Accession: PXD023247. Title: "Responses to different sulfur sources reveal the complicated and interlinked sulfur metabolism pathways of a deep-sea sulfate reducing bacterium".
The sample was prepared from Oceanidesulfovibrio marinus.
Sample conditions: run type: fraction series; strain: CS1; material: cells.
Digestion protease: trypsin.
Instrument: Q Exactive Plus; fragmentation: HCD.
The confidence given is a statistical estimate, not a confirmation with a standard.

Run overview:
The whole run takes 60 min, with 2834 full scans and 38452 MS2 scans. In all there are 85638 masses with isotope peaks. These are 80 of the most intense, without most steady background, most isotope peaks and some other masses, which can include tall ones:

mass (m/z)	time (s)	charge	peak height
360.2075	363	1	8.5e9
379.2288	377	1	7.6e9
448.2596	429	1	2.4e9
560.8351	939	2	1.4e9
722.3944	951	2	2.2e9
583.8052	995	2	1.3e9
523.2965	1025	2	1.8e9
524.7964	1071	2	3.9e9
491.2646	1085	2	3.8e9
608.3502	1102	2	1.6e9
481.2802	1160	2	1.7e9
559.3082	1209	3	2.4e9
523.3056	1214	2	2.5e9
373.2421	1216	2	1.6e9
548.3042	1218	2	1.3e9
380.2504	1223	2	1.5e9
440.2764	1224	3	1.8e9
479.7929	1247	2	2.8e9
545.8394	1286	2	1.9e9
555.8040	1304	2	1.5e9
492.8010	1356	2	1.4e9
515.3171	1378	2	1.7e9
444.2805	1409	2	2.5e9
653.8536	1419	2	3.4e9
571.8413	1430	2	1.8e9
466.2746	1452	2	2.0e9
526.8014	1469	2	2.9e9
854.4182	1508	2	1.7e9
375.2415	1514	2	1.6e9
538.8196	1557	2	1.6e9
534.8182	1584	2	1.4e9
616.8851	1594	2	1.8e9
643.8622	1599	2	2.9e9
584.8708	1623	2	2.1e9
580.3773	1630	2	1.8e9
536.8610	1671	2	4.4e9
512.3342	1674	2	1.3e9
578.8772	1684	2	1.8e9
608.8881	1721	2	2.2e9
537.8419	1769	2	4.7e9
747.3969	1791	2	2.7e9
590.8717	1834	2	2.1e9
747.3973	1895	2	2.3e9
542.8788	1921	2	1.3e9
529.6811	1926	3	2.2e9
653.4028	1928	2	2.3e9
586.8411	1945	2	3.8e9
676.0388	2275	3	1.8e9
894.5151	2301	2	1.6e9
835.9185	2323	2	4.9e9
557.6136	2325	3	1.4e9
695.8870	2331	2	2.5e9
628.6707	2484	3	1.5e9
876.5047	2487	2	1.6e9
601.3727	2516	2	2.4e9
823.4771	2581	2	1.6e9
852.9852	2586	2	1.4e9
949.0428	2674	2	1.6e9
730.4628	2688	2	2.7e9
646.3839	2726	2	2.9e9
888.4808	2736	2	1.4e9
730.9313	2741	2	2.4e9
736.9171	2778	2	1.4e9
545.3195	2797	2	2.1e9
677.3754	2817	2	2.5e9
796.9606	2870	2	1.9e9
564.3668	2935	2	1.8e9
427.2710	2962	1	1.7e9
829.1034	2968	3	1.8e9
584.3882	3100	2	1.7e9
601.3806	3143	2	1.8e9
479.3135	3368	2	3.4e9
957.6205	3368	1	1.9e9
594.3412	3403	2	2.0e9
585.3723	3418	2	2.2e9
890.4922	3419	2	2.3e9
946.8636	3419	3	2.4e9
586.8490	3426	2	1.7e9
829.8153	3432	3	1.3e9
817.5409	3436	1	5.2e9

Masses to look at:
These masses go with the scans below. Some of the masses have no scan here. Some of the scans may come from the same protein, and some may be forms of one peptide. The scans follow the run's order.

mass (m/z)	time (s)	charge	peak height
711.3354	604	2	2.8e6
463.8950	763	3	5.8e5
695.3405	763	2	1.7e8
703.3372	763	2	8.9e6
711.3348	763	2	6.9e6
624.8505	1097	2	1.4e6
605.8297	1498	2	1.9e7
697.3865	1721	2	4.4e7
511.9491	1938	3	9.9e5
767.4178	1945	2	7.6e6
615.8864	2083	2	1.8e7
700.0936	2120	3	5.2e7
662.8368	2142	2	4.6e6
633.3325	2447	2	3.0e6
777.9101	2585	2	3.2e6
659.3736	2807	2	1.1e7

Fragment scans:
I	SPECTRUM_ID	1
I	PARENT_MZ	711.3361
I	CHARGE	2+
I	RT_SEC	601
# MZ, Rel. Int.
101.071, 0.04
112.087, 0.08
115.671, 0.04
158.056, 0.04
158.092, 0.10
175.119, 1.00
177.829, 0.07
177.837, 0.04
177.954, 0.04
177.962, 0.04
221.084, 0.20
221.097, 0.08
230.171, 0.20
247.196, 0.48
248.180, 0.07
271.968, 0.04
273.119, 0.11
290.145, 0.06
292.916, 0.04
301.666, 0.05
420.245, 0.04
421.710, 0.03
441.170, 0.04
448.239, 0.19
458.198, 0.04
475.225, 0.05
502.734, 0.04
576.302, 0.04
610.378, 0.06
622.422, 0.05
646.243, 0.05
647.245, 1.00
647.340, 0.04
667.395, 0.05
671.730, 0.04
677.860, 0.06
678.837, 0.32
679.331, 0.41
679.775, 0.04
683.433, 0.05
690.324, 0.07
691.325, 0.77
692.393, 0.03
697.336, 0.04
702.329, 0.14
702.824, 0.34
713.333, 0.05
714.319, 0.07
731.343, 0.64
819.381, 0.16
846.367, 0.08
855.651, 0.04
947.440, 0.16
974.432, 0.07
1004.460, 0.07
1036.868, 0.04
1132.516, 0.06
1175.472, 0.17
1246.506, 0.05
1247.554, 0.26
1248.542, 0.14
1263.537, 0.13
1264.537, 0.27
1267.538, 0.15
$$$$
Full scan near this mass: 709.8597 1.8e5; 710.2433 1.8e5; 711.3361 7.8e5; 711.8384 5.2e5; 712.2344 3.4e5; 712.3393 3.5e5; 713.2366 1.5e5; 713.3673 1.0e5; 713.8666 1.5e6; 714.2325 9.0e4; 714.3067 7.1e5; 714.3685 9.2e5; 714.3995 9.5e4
Best hit: (tmt)-W(diox)QDQQGQDR (prob. 90%)
Peaks accounted for:
175.119: y1
290.145: y2
475.225: y4
731.343: y6
846.367: y7
974.432: y8
448.239: b1
576.302: b2
691.325: b3
819.381: b4
947.440: b5
1004.460: b6
1132.516: b7
1247.554: b8
158.092: y1-NH3
273.119: y2-NH3
458.198: y4-NH3
713.333: y6-H2O
714.319: y6-NH3
420.245: a1
702.329: precursor-H2O^2
702.824: precursor-NH3^2
101.071: immonium Q
112.087: immonium R-NH3
230.171: cleaved tag

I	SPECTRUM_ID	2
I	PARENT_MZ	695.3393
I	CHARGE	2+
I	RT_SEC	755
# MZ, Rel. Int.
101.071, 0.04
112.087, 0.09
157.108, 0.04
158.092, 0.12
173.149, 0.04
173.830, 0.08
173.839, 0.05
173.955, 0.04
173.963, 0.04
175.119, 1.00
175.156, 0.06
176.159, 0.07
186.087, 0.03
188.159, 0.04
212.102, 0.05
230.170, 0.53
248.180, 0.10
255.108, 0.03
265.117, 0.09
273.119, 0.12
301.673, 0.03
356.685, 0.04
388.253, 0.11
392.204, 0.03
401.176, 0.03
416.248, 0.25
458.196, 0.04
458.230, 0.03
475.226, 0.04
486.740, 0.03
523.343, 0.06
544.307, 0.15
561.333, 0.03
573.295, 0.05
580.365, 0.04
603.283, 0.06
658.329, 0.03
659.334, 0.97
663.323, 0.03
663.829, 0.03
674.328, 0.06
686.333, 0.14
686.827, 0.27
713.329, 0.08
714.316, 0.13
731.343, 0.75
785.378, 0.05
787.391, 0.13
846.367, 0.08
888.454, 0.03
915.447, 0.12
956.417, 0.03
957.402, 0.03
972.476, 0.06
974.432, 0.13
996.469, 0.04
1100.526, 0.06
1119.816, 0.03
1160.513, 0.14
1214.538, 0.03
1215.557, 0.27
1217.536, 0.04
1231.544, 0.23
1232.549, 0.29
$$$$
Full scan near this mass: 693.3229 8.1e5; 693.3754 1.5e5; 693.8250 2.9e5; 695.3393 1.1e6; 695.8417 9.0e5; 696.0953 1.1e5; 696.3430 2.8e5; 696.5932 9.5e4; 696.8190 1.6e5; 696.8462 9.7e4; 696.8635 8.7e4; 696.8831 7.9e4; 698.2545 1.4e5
Relative to scan 1, the neutral mass is about 31.99 Da lighter. Shared peaks include scan 1's y1, y4, y6, y7 and y8. Moved by the same mass: scan 1's b1 to 416.248, b2 to 544.307, b3 to 659.334, b4 to 787.391, b5 to 915.447.
Best hit: (tmt)-WQDQQGQDR (prob. 99%)
Peaks accounted for:
175.119: y1
475.226: y4
603.283: y5
731.343: y6
846.367: y7
974.432: y8
416.248: b1
544.307: b2
659.334: b3
787.391: b4
915.447: b5
972.476: b6
1100.526: b7
1215.557: b8
157.108: y1-H2O
158.092: y1-NH3
273.119: y2-NH3
401.176: y3-NH3
458.196: y4-NH3
713.329: y6-H2O
714.316: y6-NH3
956.417: y8-H2O
957.402: y8-NH3
388.253: a1
686.333: precursor-H2O^2
686.827: precursor-NH3^2
186.087: internal QG
101.071: immonium Q
112.087: immonium R-NH3
230.170: cleaved tag

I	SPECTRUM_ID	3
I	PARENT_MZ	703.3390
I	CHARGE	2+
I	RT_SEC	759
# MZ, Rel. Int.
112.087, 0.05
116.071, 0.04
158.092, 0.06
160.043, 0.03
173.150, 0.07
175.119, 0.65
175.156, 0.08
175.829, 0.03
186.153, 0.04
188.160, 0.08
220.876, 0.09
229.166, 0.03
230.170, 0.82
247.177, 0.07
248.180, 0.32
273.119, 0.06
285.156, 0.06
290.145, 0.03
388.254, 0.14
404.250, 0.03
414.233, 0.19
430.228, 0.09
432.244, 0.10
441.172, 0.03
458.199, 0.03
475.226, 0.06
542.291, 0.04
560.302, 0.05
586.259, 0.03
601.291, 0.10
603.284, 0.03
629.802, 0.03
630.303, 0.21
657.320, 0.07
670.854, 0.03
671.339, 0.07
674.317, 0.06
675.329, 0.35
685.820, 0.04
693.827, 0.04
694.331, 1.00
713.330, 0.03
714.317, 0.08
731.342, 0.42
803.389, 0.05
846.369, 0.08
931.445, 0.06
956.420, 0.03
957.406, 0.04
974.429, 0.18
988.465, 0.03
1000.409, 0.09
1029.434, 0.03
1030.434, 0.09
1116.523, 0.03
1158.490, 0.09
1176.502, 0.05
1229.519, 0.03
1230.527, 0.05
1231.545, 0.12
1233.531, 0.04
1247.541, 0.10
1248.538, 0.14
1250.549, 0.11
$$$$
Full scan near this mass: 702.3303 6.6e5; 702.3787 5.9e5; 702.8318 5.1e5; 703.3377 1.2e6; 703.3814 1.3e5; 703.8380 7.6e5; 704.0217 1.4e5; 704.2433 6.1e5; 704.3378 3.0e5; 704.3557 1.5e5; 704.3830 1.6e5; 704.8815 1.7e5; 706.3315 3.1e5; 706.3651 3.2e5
Relative to scan 2, this peptide measures about 16.00 Da heavier. Recurring here: scan 2's y1, y4, y5, y6, y7 and y8. Moved by the same mass: that scan's b1 to 432.244, b2 to 560.302, b3 to 675.329, b4 to 803.389, b5 to 931.445.
Best hit: (tmt)-W(ox)QDQQGQDR (prob. 90%)
Peaks accounted for:
175.119: y1
290.145: y2
475.226: y4
603.284: y5
731.342: y6
846.369: y7
974.429: y8
432.244: b1
560.302: b2
675.329: b3
803.389: b4
931.445: b5
988.465: b6
1116.523: b7
1231.545: b8
158.092: y1-NH3
273.119: y2-NH3
458.199: y4-NH3
586.259: y5-NH3
713.330: y6-H2O
714.317: y6-NH3
956.420: y8-H2O
957.406: y8-NH3
542.291: b2-H2O
657.320: b3-H2O
404.250: a1
694.331: precursor-H2O^2
112.087: immonium R-NH3
230.170: cleaved tag

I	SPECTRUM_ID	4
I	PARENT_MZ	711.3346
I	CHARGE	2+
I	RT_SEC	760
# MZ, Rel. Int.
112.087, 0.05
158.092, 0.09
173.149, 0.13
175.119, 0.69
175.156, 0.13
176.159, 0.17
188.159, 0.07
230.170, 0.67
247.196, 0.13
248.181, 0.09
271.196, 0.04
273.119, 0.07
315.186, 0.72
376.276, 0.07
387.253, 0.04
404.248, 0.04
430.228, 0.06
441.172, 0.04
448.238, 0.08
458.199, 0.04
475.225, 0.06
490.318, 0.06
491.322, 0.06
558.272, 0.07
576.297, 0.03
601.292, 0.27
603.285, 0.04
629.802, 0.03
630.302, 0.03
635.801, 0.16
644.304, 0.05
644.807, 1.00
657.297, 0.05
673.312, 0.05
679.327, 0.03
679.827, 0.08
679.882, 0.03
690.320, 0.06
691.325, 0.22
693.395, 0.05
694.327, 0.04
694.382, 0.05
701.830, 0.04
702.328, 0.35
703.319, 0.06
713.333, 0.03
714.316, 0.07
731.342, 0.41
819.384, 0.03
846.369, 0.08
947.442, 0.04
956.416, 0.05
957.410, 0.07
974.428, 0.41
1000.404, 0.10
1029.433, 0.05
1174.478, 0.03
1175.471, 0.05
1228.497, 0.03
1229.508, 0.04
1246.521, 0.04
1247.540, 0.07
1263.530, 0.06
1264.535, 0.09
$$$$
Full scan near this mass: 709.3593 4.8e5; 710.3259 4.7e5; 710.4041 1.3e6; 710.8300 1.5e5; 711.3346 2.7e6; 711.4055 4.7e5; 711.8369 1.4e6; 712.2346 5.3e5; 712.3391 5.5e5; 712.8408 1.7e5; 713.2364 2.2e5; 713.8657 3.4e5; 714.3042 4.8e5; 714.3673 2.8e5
The same precursor as scan 1, but 3 min later. The peaks in common include that scan's b4, b5, b8, y1, y4, y6, y7 and y8.
Best hit: (tmt)-W(diox)QDQQGQDR (prob. 90%)
Peaks accounted for:
175.119: y1
475.225: y4
603.285: y5
731.342: y6
846.369: y7
974.428: y8
448.238: b1
576.297: b2
691.325: b3
819.384: b4
947.442: b5
1247.540: b8
158.092: y1-NH3
273.119: y2-NH3
458.199: y4-NH3
713.333: y6-H2O
714.316: y6-NH3
956.416: y8-H2O
957.410: y8-NH3
673.312: b3-H2O
702.328: precursor-H2O^2
112.087: immonium R-NH3
230.170: cleaved tag

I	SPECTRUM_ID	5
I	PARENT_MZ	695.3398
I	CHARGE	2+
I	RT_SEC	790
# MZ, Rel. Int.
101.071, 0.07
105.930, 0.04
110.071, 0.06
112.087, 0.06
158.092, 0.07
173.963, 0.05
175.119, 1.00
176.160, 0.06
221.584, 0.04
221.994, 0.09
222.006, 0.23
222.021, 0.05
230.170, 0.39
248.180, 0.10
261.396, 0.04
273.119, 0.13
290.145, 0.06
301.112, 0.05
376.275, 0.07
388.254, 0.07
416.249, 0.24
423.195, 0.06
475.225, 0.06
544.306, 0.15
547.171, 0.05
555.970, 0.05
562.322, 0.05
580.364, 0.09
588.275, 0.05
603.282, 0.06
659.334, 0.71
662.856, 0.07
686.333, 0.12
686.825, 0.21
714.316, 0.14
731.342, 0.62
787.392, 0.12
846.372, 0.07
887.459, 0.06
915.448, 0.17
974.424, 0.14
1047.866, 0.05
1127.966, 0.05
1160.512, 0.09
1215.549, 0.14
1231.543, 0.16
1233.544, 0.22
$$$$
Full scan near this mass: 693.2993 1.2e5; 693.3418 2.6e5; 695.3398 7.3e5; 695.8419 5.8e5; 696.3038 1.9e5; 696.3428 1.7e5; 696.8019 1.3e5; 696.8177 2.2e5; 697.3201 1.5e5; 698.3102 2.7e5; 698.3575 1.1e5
Same precursor as scan 2. The peaks in common include that scan's b5, b8, y1, y4, y5, y6, y7 and y8.
Best hit: (tmt)-WQDQQGQDR (prob. 99%)
Peaks accounted for:
175.119: y1
290.145: y2
475.225: y4
603.282: y5
731.342: y6
846.372: y7
974.424: y8
416.249: b1
544.306: b2
659.334: b3
787.392: b4
915.448: b5
1215.549: b8
158.092: y1-NH3
273.119: y2-NH3
714.316: y6-NH3
388.254: a1
887.459: a5
686.333: precursor-H2O^2
686.825: precursor-NH3^2
301.112: internal GQD
101.071: immonium Q
112.087: immonium R-NH3
230.170: cleaved tag

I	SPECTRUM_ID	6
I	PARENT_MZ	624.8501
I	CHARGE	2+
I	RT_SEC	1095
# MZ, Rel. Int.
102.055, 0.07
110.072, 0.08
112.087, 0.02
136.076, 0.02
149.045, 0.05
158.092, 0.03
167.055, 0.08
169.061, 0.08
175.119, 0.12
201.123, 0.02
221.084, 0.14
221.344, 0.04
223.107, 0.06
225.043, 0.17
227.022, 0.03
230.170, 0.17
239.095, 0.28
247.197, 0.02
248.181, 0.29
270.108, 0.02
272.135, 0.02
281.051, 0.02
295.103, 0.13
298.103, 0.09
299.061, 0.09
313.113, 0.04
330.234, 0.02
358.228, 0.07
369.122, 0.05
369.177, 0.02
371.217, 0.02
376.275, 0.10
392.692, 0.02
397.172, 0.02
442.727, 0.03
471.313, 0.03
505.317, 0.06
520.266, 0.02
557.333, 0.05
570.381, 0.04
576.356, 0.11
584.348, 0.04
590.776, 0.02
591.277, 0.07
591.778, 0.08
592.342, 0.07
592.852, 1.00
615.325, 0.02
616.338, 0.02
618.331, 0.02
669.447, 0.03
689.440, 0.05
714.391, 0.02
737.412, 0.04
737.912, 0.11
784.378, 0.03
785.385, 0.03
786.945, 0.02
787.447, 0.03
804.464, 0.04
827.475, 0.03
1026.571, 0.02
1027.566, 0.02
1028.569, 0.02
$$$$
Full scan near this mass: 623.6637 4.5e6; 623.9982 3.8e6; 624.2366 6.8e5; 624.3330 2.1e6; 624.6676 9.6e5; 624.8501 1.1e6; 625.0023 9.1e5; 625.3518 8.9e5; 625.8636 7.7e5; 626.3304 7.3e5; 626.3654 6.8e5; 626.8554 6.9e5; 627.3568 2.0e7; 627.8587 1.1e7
Best hit: (tmt)-QLVVSGM(ox)NR (prob. 90%)
Peaks accounted for:
175.119: y1
358.228: b1
471.313: b2
570.381: b3
669.447: b4
158.092: y1-NH3
272.135: y2-NH3
615.325: y6-CH4SO
714.391: y7-CH4SO
827.475: y8-CH4SO
330.234: a1
592.852: precursor-CH4SO^2
616.338: precursor-NH3^2
112.087: immonium R-NH3
230.170: cleaved tag

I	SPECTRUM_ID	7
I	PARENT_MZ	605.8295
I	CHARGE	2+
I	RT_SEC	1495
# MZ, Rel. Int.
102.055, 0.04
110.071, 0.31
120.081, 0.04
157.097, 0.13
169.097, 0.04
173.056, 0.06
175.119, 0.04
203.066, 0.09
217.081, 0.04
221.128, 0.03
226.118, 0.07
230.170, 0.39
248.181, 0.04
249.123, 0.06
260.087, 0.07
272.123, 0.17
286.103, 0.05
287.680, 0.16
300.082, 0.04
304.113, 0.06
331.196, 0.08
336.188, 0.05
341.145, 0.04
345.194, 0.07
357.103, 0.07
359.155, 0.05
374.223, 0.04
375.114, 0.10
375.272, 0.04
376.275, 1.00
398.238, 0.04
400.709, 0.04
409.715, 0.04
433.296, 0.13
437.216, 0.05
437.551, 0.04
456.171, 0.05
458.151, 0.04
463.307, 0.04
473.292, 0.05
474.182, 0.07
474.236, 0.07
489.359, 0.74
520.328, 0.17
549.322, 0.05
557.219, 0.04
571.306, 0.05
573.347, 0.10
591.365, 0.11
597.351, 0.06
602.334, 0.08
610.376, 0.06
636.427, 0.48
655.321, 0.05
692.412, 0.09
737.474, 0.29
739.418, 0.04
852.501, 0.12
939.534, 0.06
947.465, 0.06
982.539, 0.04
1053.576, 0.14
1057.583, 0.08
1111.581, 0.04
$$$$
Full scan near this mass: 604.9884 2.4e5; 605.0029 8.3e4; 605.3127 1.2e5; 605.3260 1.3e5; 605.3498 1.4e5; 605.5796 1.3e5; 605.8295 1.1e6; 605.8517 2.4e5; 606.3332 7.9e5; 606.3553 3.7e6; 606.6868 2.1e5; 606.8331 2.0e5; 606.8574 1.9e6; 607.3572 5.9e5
Best hit: VGDSDTFIK(tmt) (prob. 99%)
Peaks accounted for:
376.275: y1
489.359: y2
636.427: y3
737.474: y4
852.501: y5
939.534: y6
1111.581: y8
157.097: b2
272.123: b3
359.155: b4
474.182: b5
341.145: b4-H2O
456.171: b5-H2O
557.219: b6-H2O
173.056: internal GD
203.066: internal DS
217.081: internal DT
221.128: internal TF-CO
249.123: internal TF
260.087: internal GDS
286.103: internal SDT-H2O
304.113: internal SDT
375.114: internal GDSD
120.081: immonium F
230.170: cleaved tag

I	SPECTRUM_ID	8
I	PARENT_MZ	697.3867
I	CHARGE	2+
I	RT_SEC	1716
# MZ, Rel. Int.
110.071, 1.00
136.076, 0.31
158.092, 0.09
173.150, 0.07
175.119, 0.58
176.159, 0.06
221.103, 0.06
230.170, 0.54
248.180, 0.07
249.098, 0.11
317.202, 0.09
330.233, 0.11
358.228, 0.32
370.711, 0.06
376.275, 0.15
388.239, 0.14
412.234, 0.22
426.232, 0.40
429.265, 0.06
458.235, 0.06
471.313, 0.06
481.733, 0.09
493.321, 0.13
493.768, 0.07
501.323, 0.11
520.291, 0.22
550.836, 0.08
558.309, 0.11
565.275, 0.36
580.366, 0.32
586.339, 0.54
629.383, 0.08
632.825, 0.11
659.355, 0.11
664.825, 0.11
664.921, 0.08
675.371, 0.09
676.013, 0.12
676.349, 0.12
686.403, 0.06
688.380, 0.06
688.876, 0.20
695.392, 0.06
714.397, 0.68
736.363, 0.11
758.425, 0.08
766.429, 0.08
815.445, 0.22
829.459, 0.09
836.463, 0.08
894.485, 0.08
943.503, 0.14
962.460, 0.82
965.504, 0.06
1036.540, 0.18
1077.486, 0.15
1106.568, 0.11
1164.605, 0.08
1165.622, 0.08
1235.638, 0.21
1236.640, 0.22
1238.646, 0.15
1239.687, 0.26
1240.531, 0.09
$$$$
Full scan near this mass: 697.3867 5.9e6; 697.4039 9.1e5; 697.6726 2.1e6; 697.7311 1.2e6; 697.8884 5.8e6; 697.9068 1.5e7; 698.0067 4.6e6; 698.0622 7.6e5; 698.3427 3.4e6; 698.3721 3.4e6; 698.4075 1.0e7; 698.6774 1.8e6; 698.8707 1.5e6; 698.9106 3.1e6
Best hit: (tmt)-QAETVANYLR (prob. 99%)
Peaks accounted for:
175.119: y1
836.463: y7
965.504: y8
1036.540: y9
358.228: b1
429.265: b2
558.309: b3
659.355: b4
758.425: b5
829.459: b6
943.503: b7
1106.568: b8
158.092: y1-NH3
412.234: b2-NH3
330.233: a1
688.380: precursor-H2O^2
688.876: precursor-NH3^2
136.076: immonium Y
230.170: cleaved tag
Probable co-eluting peptide: (tmt)-QLDQHYDPETDLMTR/3 at m/z 697.67, with b2 471.313, y4 520.291, b3 586.339, b4 714.397, y6 736.363, y8 962.460, y9 1077.486

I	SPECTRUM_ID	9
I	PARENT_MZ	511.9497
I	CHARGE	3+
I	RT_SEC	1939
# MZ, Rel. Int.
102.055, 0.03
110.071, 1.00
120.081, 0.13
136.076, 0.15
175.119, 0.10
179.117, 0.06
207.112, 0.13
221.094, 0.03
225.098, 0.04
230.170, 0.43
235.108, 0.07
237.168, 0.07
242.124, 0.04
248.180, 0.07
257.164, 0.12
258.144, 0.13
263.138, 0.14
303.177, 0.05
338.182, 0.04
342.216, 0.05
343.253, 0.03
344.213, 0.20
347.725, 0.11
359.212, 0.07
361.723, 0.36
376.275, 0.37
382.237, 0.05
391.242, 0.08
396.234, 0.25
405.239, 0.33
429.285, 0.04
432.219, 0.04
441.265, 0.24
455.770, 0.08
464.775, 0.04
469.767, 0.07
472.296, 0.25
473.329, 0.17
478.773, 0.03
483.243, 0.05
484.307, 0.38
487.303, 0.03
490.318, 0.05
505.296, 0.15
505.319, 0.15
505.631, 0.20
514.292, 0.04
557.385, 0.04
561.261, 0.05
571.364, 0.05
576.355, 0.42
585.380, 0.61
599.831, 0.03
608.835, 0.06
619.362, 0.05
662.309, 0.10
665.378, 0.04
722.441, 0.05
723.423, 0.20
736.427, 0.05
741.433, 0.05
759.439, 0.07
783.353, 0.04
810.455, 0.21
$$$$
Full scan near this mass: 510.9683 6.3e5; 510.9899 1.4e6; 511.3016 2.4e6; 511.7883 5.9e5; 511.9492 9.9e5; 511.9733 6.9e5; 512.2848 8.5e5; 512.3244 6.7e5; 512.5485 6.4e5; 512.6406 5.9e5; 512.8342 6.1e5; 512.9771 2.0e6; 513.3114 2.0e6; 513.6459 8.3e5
Best hit: (tmt)-IIDTSLTEEQR (prob. 90%)
Peaks accounted for:
175.119: y1
303.177: y2
432.219: y3
561.261: y4
662.309: y5
343.253: b1
571.364: b3
759.439: b5
741.433: b5-H2O
102.055: immonium E
230.170: cleaved tag
Probable co-eluting peptide: (tmt)-EILHSFAEK(tmt)/3 at m/z 511.30, with y1 376.275, b2 472.296, y2 505.319, y3 576.355, b3 585.380, b4 722.441, y4 723.423, y5 810.455

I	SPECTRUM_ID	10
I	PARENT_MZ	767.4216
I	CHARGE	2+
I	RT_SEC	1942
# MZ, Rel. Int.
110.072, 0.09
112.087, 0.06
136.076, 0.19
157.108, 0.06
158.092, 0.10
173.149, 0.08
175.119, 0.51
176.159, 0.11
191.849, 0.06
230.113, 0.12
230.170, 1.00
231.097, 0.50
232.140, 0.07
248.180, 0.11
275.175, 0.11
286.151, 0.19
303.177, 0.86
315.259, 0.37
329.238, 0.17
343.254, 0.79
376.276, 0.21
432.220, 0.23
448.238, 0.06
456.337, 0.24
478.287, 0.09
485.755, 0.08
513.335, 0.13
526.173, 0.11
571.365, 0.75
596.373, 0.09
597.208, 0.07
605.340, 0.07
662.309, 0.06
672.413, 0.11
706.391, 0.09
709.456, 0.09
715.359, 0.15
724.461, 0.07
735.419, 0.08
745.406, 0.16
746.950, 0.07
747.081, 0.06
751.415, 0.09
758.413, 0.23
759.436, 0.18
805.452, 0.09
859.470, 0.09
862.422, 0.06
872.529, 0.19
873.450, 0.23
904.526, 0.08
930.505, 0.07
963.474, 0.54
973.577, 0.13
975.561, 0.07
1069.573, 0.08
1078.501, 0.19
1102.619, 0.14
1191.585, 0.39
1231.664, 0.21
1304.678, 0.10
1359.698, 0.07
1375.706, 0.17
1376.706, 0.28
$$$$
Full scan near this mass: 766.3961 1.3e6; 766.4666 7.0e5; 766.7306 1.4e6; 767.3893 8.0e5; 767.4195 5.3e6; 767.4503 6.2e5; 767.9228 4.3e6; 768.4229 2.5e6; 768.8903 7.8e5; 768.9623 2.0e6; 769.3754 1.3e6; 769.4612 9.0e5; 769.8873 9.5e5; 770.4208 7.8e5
The same neutral mass as scan 9, in a different charge state and at about the same time. The peaks in common include scan 9's b1, b3, y1, y2, y3 and y5.
Best hit: (tmt)-IIDTSLTEEQR (prob. 99%)
Peaks accounted for:
175.119: y1
303.177: y2
432.220: y3
662.309: y5
862.422: y7
963.474: y8
1078.501: y9
1191.585: y10
343.254: b1
456.337: b2
571.365: b3
672.413: b4
872.529: b6
973.577: b7
1102.619: b8
1231.664: b9
157.108: y1-H2O
158.092: y1-NH3
286.151: y2-NH3
315.259: a1
758.413: precursor-H2O^2
231.097: internal TE
112.087: immonium R-NH3
230.170: cleaved tag

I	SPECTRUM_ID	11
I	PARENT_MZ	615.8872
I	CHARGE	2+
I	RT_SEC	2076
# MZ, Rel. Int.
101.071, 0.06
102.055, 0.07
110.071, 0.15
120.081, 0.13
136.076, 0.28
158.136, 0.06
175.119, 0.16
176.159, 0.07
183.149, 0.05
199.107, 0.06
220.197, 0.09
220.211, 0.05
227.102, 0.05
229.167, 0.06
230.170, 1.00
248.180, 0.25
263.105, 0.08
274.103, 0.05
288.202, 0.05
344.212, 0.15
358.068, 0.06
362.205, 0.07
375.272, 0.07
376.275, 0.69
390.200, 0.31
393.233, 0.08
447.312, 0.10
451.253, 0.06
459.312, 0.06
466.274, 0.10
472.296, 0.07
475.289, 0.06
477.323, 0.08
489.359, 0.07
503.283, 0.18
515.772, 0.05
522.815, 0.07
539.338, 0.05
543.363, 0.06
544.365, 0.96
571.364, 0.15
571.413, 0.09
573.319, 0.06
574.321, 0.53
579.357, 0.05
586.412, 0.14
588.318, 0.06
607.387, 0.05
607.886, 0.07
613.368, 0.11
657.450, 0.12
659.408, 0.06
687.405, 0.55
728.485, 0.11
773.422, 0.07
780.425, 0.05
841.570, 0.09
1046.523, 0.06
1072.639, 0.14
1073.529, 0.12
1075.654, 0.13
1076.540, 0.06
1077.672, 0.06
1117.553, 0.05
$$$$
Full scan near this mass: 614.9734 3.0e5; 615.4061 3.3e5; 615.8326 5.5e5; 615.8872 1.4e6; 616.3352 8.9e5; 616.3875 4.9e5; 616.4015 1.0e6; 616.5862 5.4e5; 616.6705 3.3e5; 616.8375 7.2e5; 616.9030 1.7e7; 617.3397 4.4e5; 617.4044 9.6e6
Best hit: (tmt)-C(cam)LAIPAK(tmt) (prob. 99%)
Peaks accounted for:
376.275: y1
447.312: y2
544.365: y3
657.450: y4
728.485: y5
841.570: y6
390.200: b1
503.283: b2
574.321: b3
687.405: b4
362.205: a1
475.289: a2
659.408: a4
230.170: cleaved tag

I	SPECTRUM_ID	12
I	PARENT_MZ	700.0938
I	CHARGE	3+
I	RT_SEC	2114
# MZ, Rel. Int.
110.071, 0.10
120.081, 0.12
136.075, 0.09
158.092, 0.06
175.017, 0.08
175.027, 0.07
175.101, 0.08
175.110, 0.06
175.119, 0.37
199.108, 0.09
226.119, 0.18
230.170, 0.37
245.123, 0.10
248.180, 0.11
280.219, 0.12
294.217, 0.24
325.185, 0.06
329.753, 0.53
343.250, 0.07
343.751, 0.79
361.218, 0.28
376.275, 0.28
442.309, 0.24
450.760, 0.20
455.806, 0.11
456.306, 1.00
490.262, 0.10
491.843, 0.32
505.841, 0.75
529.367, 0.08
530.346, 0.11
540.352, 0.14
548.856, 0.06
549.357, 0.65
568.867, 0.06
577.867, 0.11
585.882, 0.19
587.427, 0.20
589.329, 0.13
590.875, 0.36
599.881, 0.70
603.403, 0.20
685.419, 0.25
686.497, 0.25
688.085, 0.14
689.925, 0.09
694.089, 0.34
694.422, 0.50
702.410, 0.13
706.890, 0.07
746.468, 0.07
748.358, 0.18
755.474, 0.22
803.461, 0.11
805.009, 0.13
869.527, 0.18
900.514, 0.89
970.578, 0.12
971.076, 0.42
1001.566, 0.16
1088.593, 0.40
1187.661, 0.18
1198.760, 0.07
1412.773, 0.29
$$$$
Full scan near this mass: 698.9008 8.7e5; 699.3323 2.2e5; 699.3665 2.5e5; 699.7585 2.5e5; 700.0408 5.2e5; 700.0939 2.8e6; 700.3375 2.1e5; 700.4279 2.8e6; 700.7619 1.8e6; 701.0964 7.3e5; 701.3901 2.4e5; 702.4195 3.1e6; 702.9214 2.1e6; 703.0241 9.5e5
Best hit: (tmt)-K(tmt)VPQVSTPTLVEVSR (prob. 99%)
Peaks accounted for:
175.119: y1
361.218: y3
490.262: y4
589.329: y5
702.410: y6
803.461: y7
900.514: y8
450.760: y8^2
1001.566: y9
1088.593: y10
1187.661: y11
1412.773: y13
706.890: y13^2
587.427: b1
294.217: b1^2
686.497: b2
343.751: b2^2
456.306: b4^2
505.841: b5^2
549.357: b6^2
1198.760: b7
599.881: b7^2
755.474: b10^2
805.009: b11^2
869.527: b12^2
158.092: y1-NH3
245.123: y2-NH3
540.352: b6-H2O^2
590.875: b7-H2O^2
689.925: b9-H2O^2
746.468: b10-H2O^2
694.089: precursor-H2O^3
694.422: precursor-NH3^3
199.108: internal TP
226.119: internal PQ
325.185: internal VPQ
230.170: cleaved tag

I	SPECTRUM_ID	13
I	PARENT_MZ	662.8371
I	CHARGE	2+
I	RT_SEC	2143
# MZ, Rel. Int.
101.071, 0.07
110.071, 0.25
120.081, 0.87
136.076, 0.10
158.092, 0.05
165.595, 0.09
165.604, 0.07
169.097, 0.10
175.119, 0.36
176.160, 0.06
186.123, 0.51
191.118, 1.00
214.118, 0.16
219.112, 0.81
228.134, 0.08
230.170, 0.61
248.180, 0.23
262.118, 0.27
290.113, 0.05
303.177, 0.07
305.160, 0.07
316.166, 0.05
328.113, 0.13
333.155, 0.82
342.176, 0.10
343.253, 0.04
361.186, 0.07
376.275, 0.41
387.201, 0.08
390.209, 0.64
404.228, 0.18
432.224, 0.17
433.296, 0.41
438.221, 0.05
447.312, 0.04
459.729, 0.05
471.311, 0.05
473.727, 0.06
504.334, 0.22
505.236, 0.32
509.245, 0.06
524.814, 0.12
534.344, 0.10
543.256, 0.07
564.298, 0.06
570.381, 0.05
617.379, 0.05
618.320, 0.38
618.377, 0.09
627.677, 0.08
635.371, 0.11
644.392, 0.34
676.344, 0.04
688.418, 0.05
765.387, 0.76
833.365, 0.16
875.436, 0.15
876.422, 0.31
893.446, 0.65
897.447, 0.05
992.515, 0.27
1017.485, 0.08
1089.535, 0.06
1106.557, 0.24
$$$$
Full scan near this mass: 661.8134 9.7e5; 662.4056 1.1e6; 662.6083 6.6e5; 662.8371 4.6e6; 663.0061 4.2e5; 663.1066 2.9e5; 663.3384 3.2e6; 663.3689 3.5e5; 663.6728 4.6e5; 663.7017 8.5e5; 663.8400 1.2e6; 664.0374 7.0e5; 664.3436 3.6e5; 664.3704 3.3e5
Best hit: AFNVQFLDSQR (prob. 99%)
Peaks accounted for:
175.119: y1
303.177: y2
390.209: y3
505.236: y4
618.320: y5
765.387: y6
893.446: y7
992.515: y8
1106.557: y9
219.112: b2
333.155: b3
432.224: b4
158.092: y1-NH3
875.436: y7-H2O
876.422: y7-NH3
438.221: y7-H2O^2
1089.535: y9-NH3
543.256: b5-NH3
191.118: a2
305.160: a3
404.228: a4
186.123: internal NV-CO
214.118: internal NV
228.134: internal VQ
262.118: internal FN
342.176: internal NVQ
361.186: internal FNV
101.071: immonium Q
120.081: immonium F

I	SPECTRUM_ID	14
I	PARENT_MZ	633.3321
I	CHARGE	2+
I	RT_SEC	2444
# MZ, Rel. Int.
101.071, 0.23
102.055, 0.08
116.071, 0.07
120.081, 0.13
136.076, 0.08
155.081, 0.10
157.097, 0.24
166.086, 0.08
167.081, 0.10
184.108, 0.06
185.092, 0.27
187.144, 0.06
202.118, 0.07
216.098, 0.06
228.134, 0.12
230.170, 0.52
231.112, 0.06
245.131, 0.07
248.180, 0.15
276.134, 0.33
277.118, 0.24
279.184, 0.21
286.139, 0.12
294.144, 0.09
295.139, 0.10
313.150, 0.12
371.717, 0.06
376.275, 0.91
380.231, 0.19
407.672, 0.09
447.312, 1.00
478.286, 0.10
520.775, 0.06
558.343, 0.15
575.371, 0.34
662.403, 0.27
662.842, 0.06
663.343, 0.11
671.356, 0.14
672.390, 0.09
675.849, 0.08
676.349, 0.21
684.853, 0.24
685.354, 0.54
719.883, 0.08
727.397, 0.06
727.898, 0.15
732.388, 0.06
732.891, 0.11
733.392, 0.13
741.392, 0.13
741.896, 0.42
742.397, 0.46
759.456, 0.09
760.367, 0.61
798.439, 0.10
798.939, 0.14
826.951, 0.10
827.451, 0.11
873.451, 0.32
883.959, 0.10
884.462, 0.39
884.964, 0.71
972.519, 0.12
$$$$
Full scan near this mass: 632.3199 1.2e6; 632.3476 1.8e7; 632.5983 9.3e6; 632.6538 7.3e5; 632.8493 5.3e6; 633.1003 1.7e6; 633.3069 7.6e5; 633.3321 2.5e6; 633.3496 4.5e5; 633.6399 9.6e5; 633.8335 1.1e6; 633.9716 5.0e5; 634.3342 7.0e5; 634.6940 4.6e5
Best hit: (tmt)-TGAGEDIVQF (prob. 65%)
Peaks accounted for:
166.086: y1
294.144: y2
760.367: b6
873.451: b7
972.519: b8
276.134: y2-H2O
277.118: y2-NH3
101.071: immonium Q
102.055: immonium E
120.081: immonium F
230.170: cleaved tag

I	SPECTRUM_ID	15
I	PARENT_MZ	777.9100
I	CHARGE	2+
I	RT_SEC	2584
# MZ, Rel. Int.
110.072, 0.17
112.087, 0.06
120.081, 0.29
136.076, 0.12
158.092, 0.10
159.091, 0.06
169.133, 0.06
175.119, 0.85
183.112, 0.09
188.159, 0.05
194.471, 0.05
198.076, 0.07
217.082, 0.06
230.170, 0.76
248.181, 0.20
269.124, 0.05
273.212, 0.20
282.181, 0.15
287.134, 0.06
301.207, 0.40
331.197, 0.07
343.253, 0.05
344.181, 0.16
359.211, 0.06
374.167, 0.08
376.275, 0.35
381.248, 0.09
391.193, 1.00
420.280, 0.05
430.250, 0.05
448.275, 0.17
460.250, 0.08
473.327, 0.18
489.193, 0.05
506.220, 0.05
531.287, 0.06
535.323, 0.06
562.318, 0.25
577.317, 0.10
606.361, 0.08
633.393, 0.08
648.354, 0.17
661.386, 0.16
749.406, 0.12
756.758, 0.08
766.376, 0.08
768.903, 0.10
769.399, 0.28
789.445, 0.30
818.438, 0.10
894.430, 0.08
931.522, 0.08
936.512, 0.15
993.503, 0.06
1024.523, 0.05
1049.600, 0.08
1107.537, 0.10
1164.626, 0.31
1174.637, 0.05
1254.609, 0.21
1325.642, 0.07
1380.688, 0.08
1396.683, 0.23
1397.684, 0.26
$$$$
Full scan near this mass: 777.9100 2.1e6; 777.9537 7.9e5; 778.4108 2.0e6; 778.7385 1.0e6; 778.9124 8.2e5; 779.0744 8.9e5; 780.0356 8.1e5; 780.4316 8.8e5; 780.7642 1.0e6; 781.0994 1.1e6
Best hit: (tmt)-AFNVQFLDSQ(deam)R (prob. 99%)
Peaks accounted for:
175.119: y1
391.193: y3
506.220: y4
766.376: y6
894.430: y7
993.503: y8
1107.537: y9
1254.609: y10
301.207: b1
448.275: b2
562.318: b3
661.386: b4
789.445: b5
936.512: b6
1049.600: b7
1164.626: b8
1380.688: b10
158.092: y1-NH3
287.134: y2-NH3
374.167: y3-NH3
489.193: y4-NH3
273.212: a1
420.280: a2
633.393: a4
768.903: precursor-H2O^2
769.399: precursor-NH3^2
217.082: internal SQ(deam)
112.087: immonium R-NH3
120.081: immonium F
230.170: cleaved tag

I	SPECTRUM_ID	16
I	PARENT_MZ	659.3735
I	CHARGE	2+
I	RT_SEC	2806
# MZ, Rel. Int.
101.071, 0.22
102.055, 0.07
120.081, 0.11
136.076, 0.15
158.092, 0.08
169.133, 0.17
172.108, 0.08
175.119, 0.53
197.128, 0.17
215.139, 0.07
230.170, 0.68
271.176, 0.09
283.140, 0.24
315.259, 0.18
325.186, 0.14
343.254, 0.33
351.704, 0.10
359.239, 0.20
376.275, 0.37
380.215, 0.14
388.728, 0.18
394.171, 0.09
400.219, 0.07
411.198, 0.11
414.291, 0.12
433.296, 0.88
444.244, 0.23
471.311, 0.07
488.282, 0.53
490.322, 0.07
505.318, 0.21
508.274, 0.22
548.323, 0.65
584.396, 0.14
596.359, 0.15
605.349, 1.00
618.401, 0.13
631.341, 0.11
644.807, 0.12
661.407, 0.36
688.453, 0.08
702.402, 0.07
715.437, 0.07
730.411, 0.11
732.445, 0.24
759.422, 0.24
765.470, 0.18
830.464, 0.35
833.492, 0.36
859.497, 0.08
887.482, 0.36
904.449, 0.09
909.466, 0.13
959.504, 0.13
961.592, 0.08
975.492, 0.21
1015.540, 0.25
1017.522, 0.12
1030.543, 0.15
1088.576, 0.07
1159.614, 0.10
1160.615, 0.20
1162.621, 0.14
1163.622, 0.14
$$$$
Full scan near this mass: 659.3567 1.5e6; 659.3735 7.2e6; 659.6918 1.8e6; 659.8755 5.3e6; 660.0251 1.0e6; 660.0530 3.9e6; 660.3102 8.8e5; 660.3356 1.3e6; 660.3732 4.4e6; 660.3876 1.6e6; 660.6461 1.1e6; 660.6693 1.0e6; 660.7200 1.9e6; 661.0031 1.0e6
Best hit: (tmt)-LAGLMDEALR (prob. 99%)
Peaks accounted for:
175.119: y1
359.239: y3
488.282: y4
904.449: y8
975.492: y9
343.254: b1
414.291: b2
471.311: b3
584.396: b4
715.437: b5
830.464: b6
959.504: b7
1030.543: b8
158.092: y1-NH3
271.176: y2-NH3
315.259: a1
102.055: immonium E
230.170: cleaved tag
Probable co-eluting peptide: (tmt)-AC(cam)LGVSAEPVFIEK(tmt)/3 at m/z 660.04, with y1 376.275, y2 505.318, y3 618.401, b4 631.341, b5 730.411, y4 765.470, y6 961.592, b8 1017.522

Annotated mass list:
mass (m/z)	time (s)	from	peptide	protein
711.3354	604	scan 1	(tmt)-W(diox)QDQQGQDR	Single-stranded DNA-binding protein (A0A6P1ZJ08)
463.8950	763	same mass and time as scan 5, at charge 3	(tmt)-WQDQQGQDR	Single-stranded DNA-binding protein (A0A6P1ZJ08)
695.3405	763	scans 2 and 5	(tmt)-WQDQQGQDR	Single-stranded DNA-binding protein (A0A6P1ZJ08)
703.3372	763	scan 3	(tmt)-W(ox)QDQQGQDR	Single-stranded DNA-binding protein (A0A6P1ZJ08)
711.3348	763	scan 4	(tmt)-W(diox)QDQQGQDR	Single-stranded DNA-binding protein (A0A6P1ZJ08)
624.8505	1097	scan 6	(tmt)-QLVVSGM(ox)NR	Uncharacterized protein (A0ABX6NKQ1)
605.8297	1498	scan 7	VGDSDTFIK(tmt)	HypC/HybG/HupF family hydrogenase formation chaperone (A0A6P1ZLW3)
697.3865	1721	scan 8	(tmt)-QAETVANYLR	Single-stranded DNA-binding protein (A0A6P1ZJ08)
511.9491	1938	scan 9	(tmt)-IIDTSLTEEQR	Uncharacterized protein (A0ABX6NKQ1)
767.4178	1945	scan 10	(tmt)-IIDTSLTEEQR	Uncharacterized protein (A0ABX6NKQ1)
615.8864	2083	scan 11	(tmt)-C(cam)LAIPAK(tmt)	HypC/HybG/HupF family hydrogenase formation chaperone (A0A6P1ZLW3)
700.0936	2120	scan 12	(tmt)-K(tmt)VPQVSTPTLVEVSR	ALB of Bos taurus, a contaminant
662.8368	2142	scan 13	AFNVQFLDSQR	Single-stranded DNA-binding protein (A0A6P1ZJ08)
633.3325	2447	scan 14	(tmt)-TGAGEDIVQF (uncertain)	Uncharacterized protein (A0ABX6NKQ1), if the peptide is right
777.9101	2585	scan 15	(tmt)-AFNVQFLDSQ(deam)R	Single-stranded DNA-binding protein (A0A6P1ZJ08)
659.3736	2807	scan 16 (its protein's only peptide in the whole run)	(tmt)-LAGLMDEALR	Glycosyl transferase family 28 C-terminal domain-containing protein (A0A6P1ZHE2) (rests on one peptide)

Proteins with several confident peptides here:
- Scans 1, 2, 3, 4, 5, 8, 13 and 15: 3 peptides of Single-stranded DNA-binding protein (DQK91_13305, A0A6P1ZJ08). These scans cover residues 62-71, 87-95 and 102-112 of its 173 residues.
- Scans 6, 9 and 10: 2 peptides of Uncharacterized protein (E8L03_06230, A0ABX6NKQ1). These scans cover residues 35-45 and 370-378 of its 390 residues. Scan 14 may belong here too.
- Scans 7 and 11: 2 peptides of HypC/HybG/HupF family hydrogenase formation chaperone (DQK91_07045, A0A6P1ZLW3). These scans cover residues 2-8 and 21-29 of its 82 residues.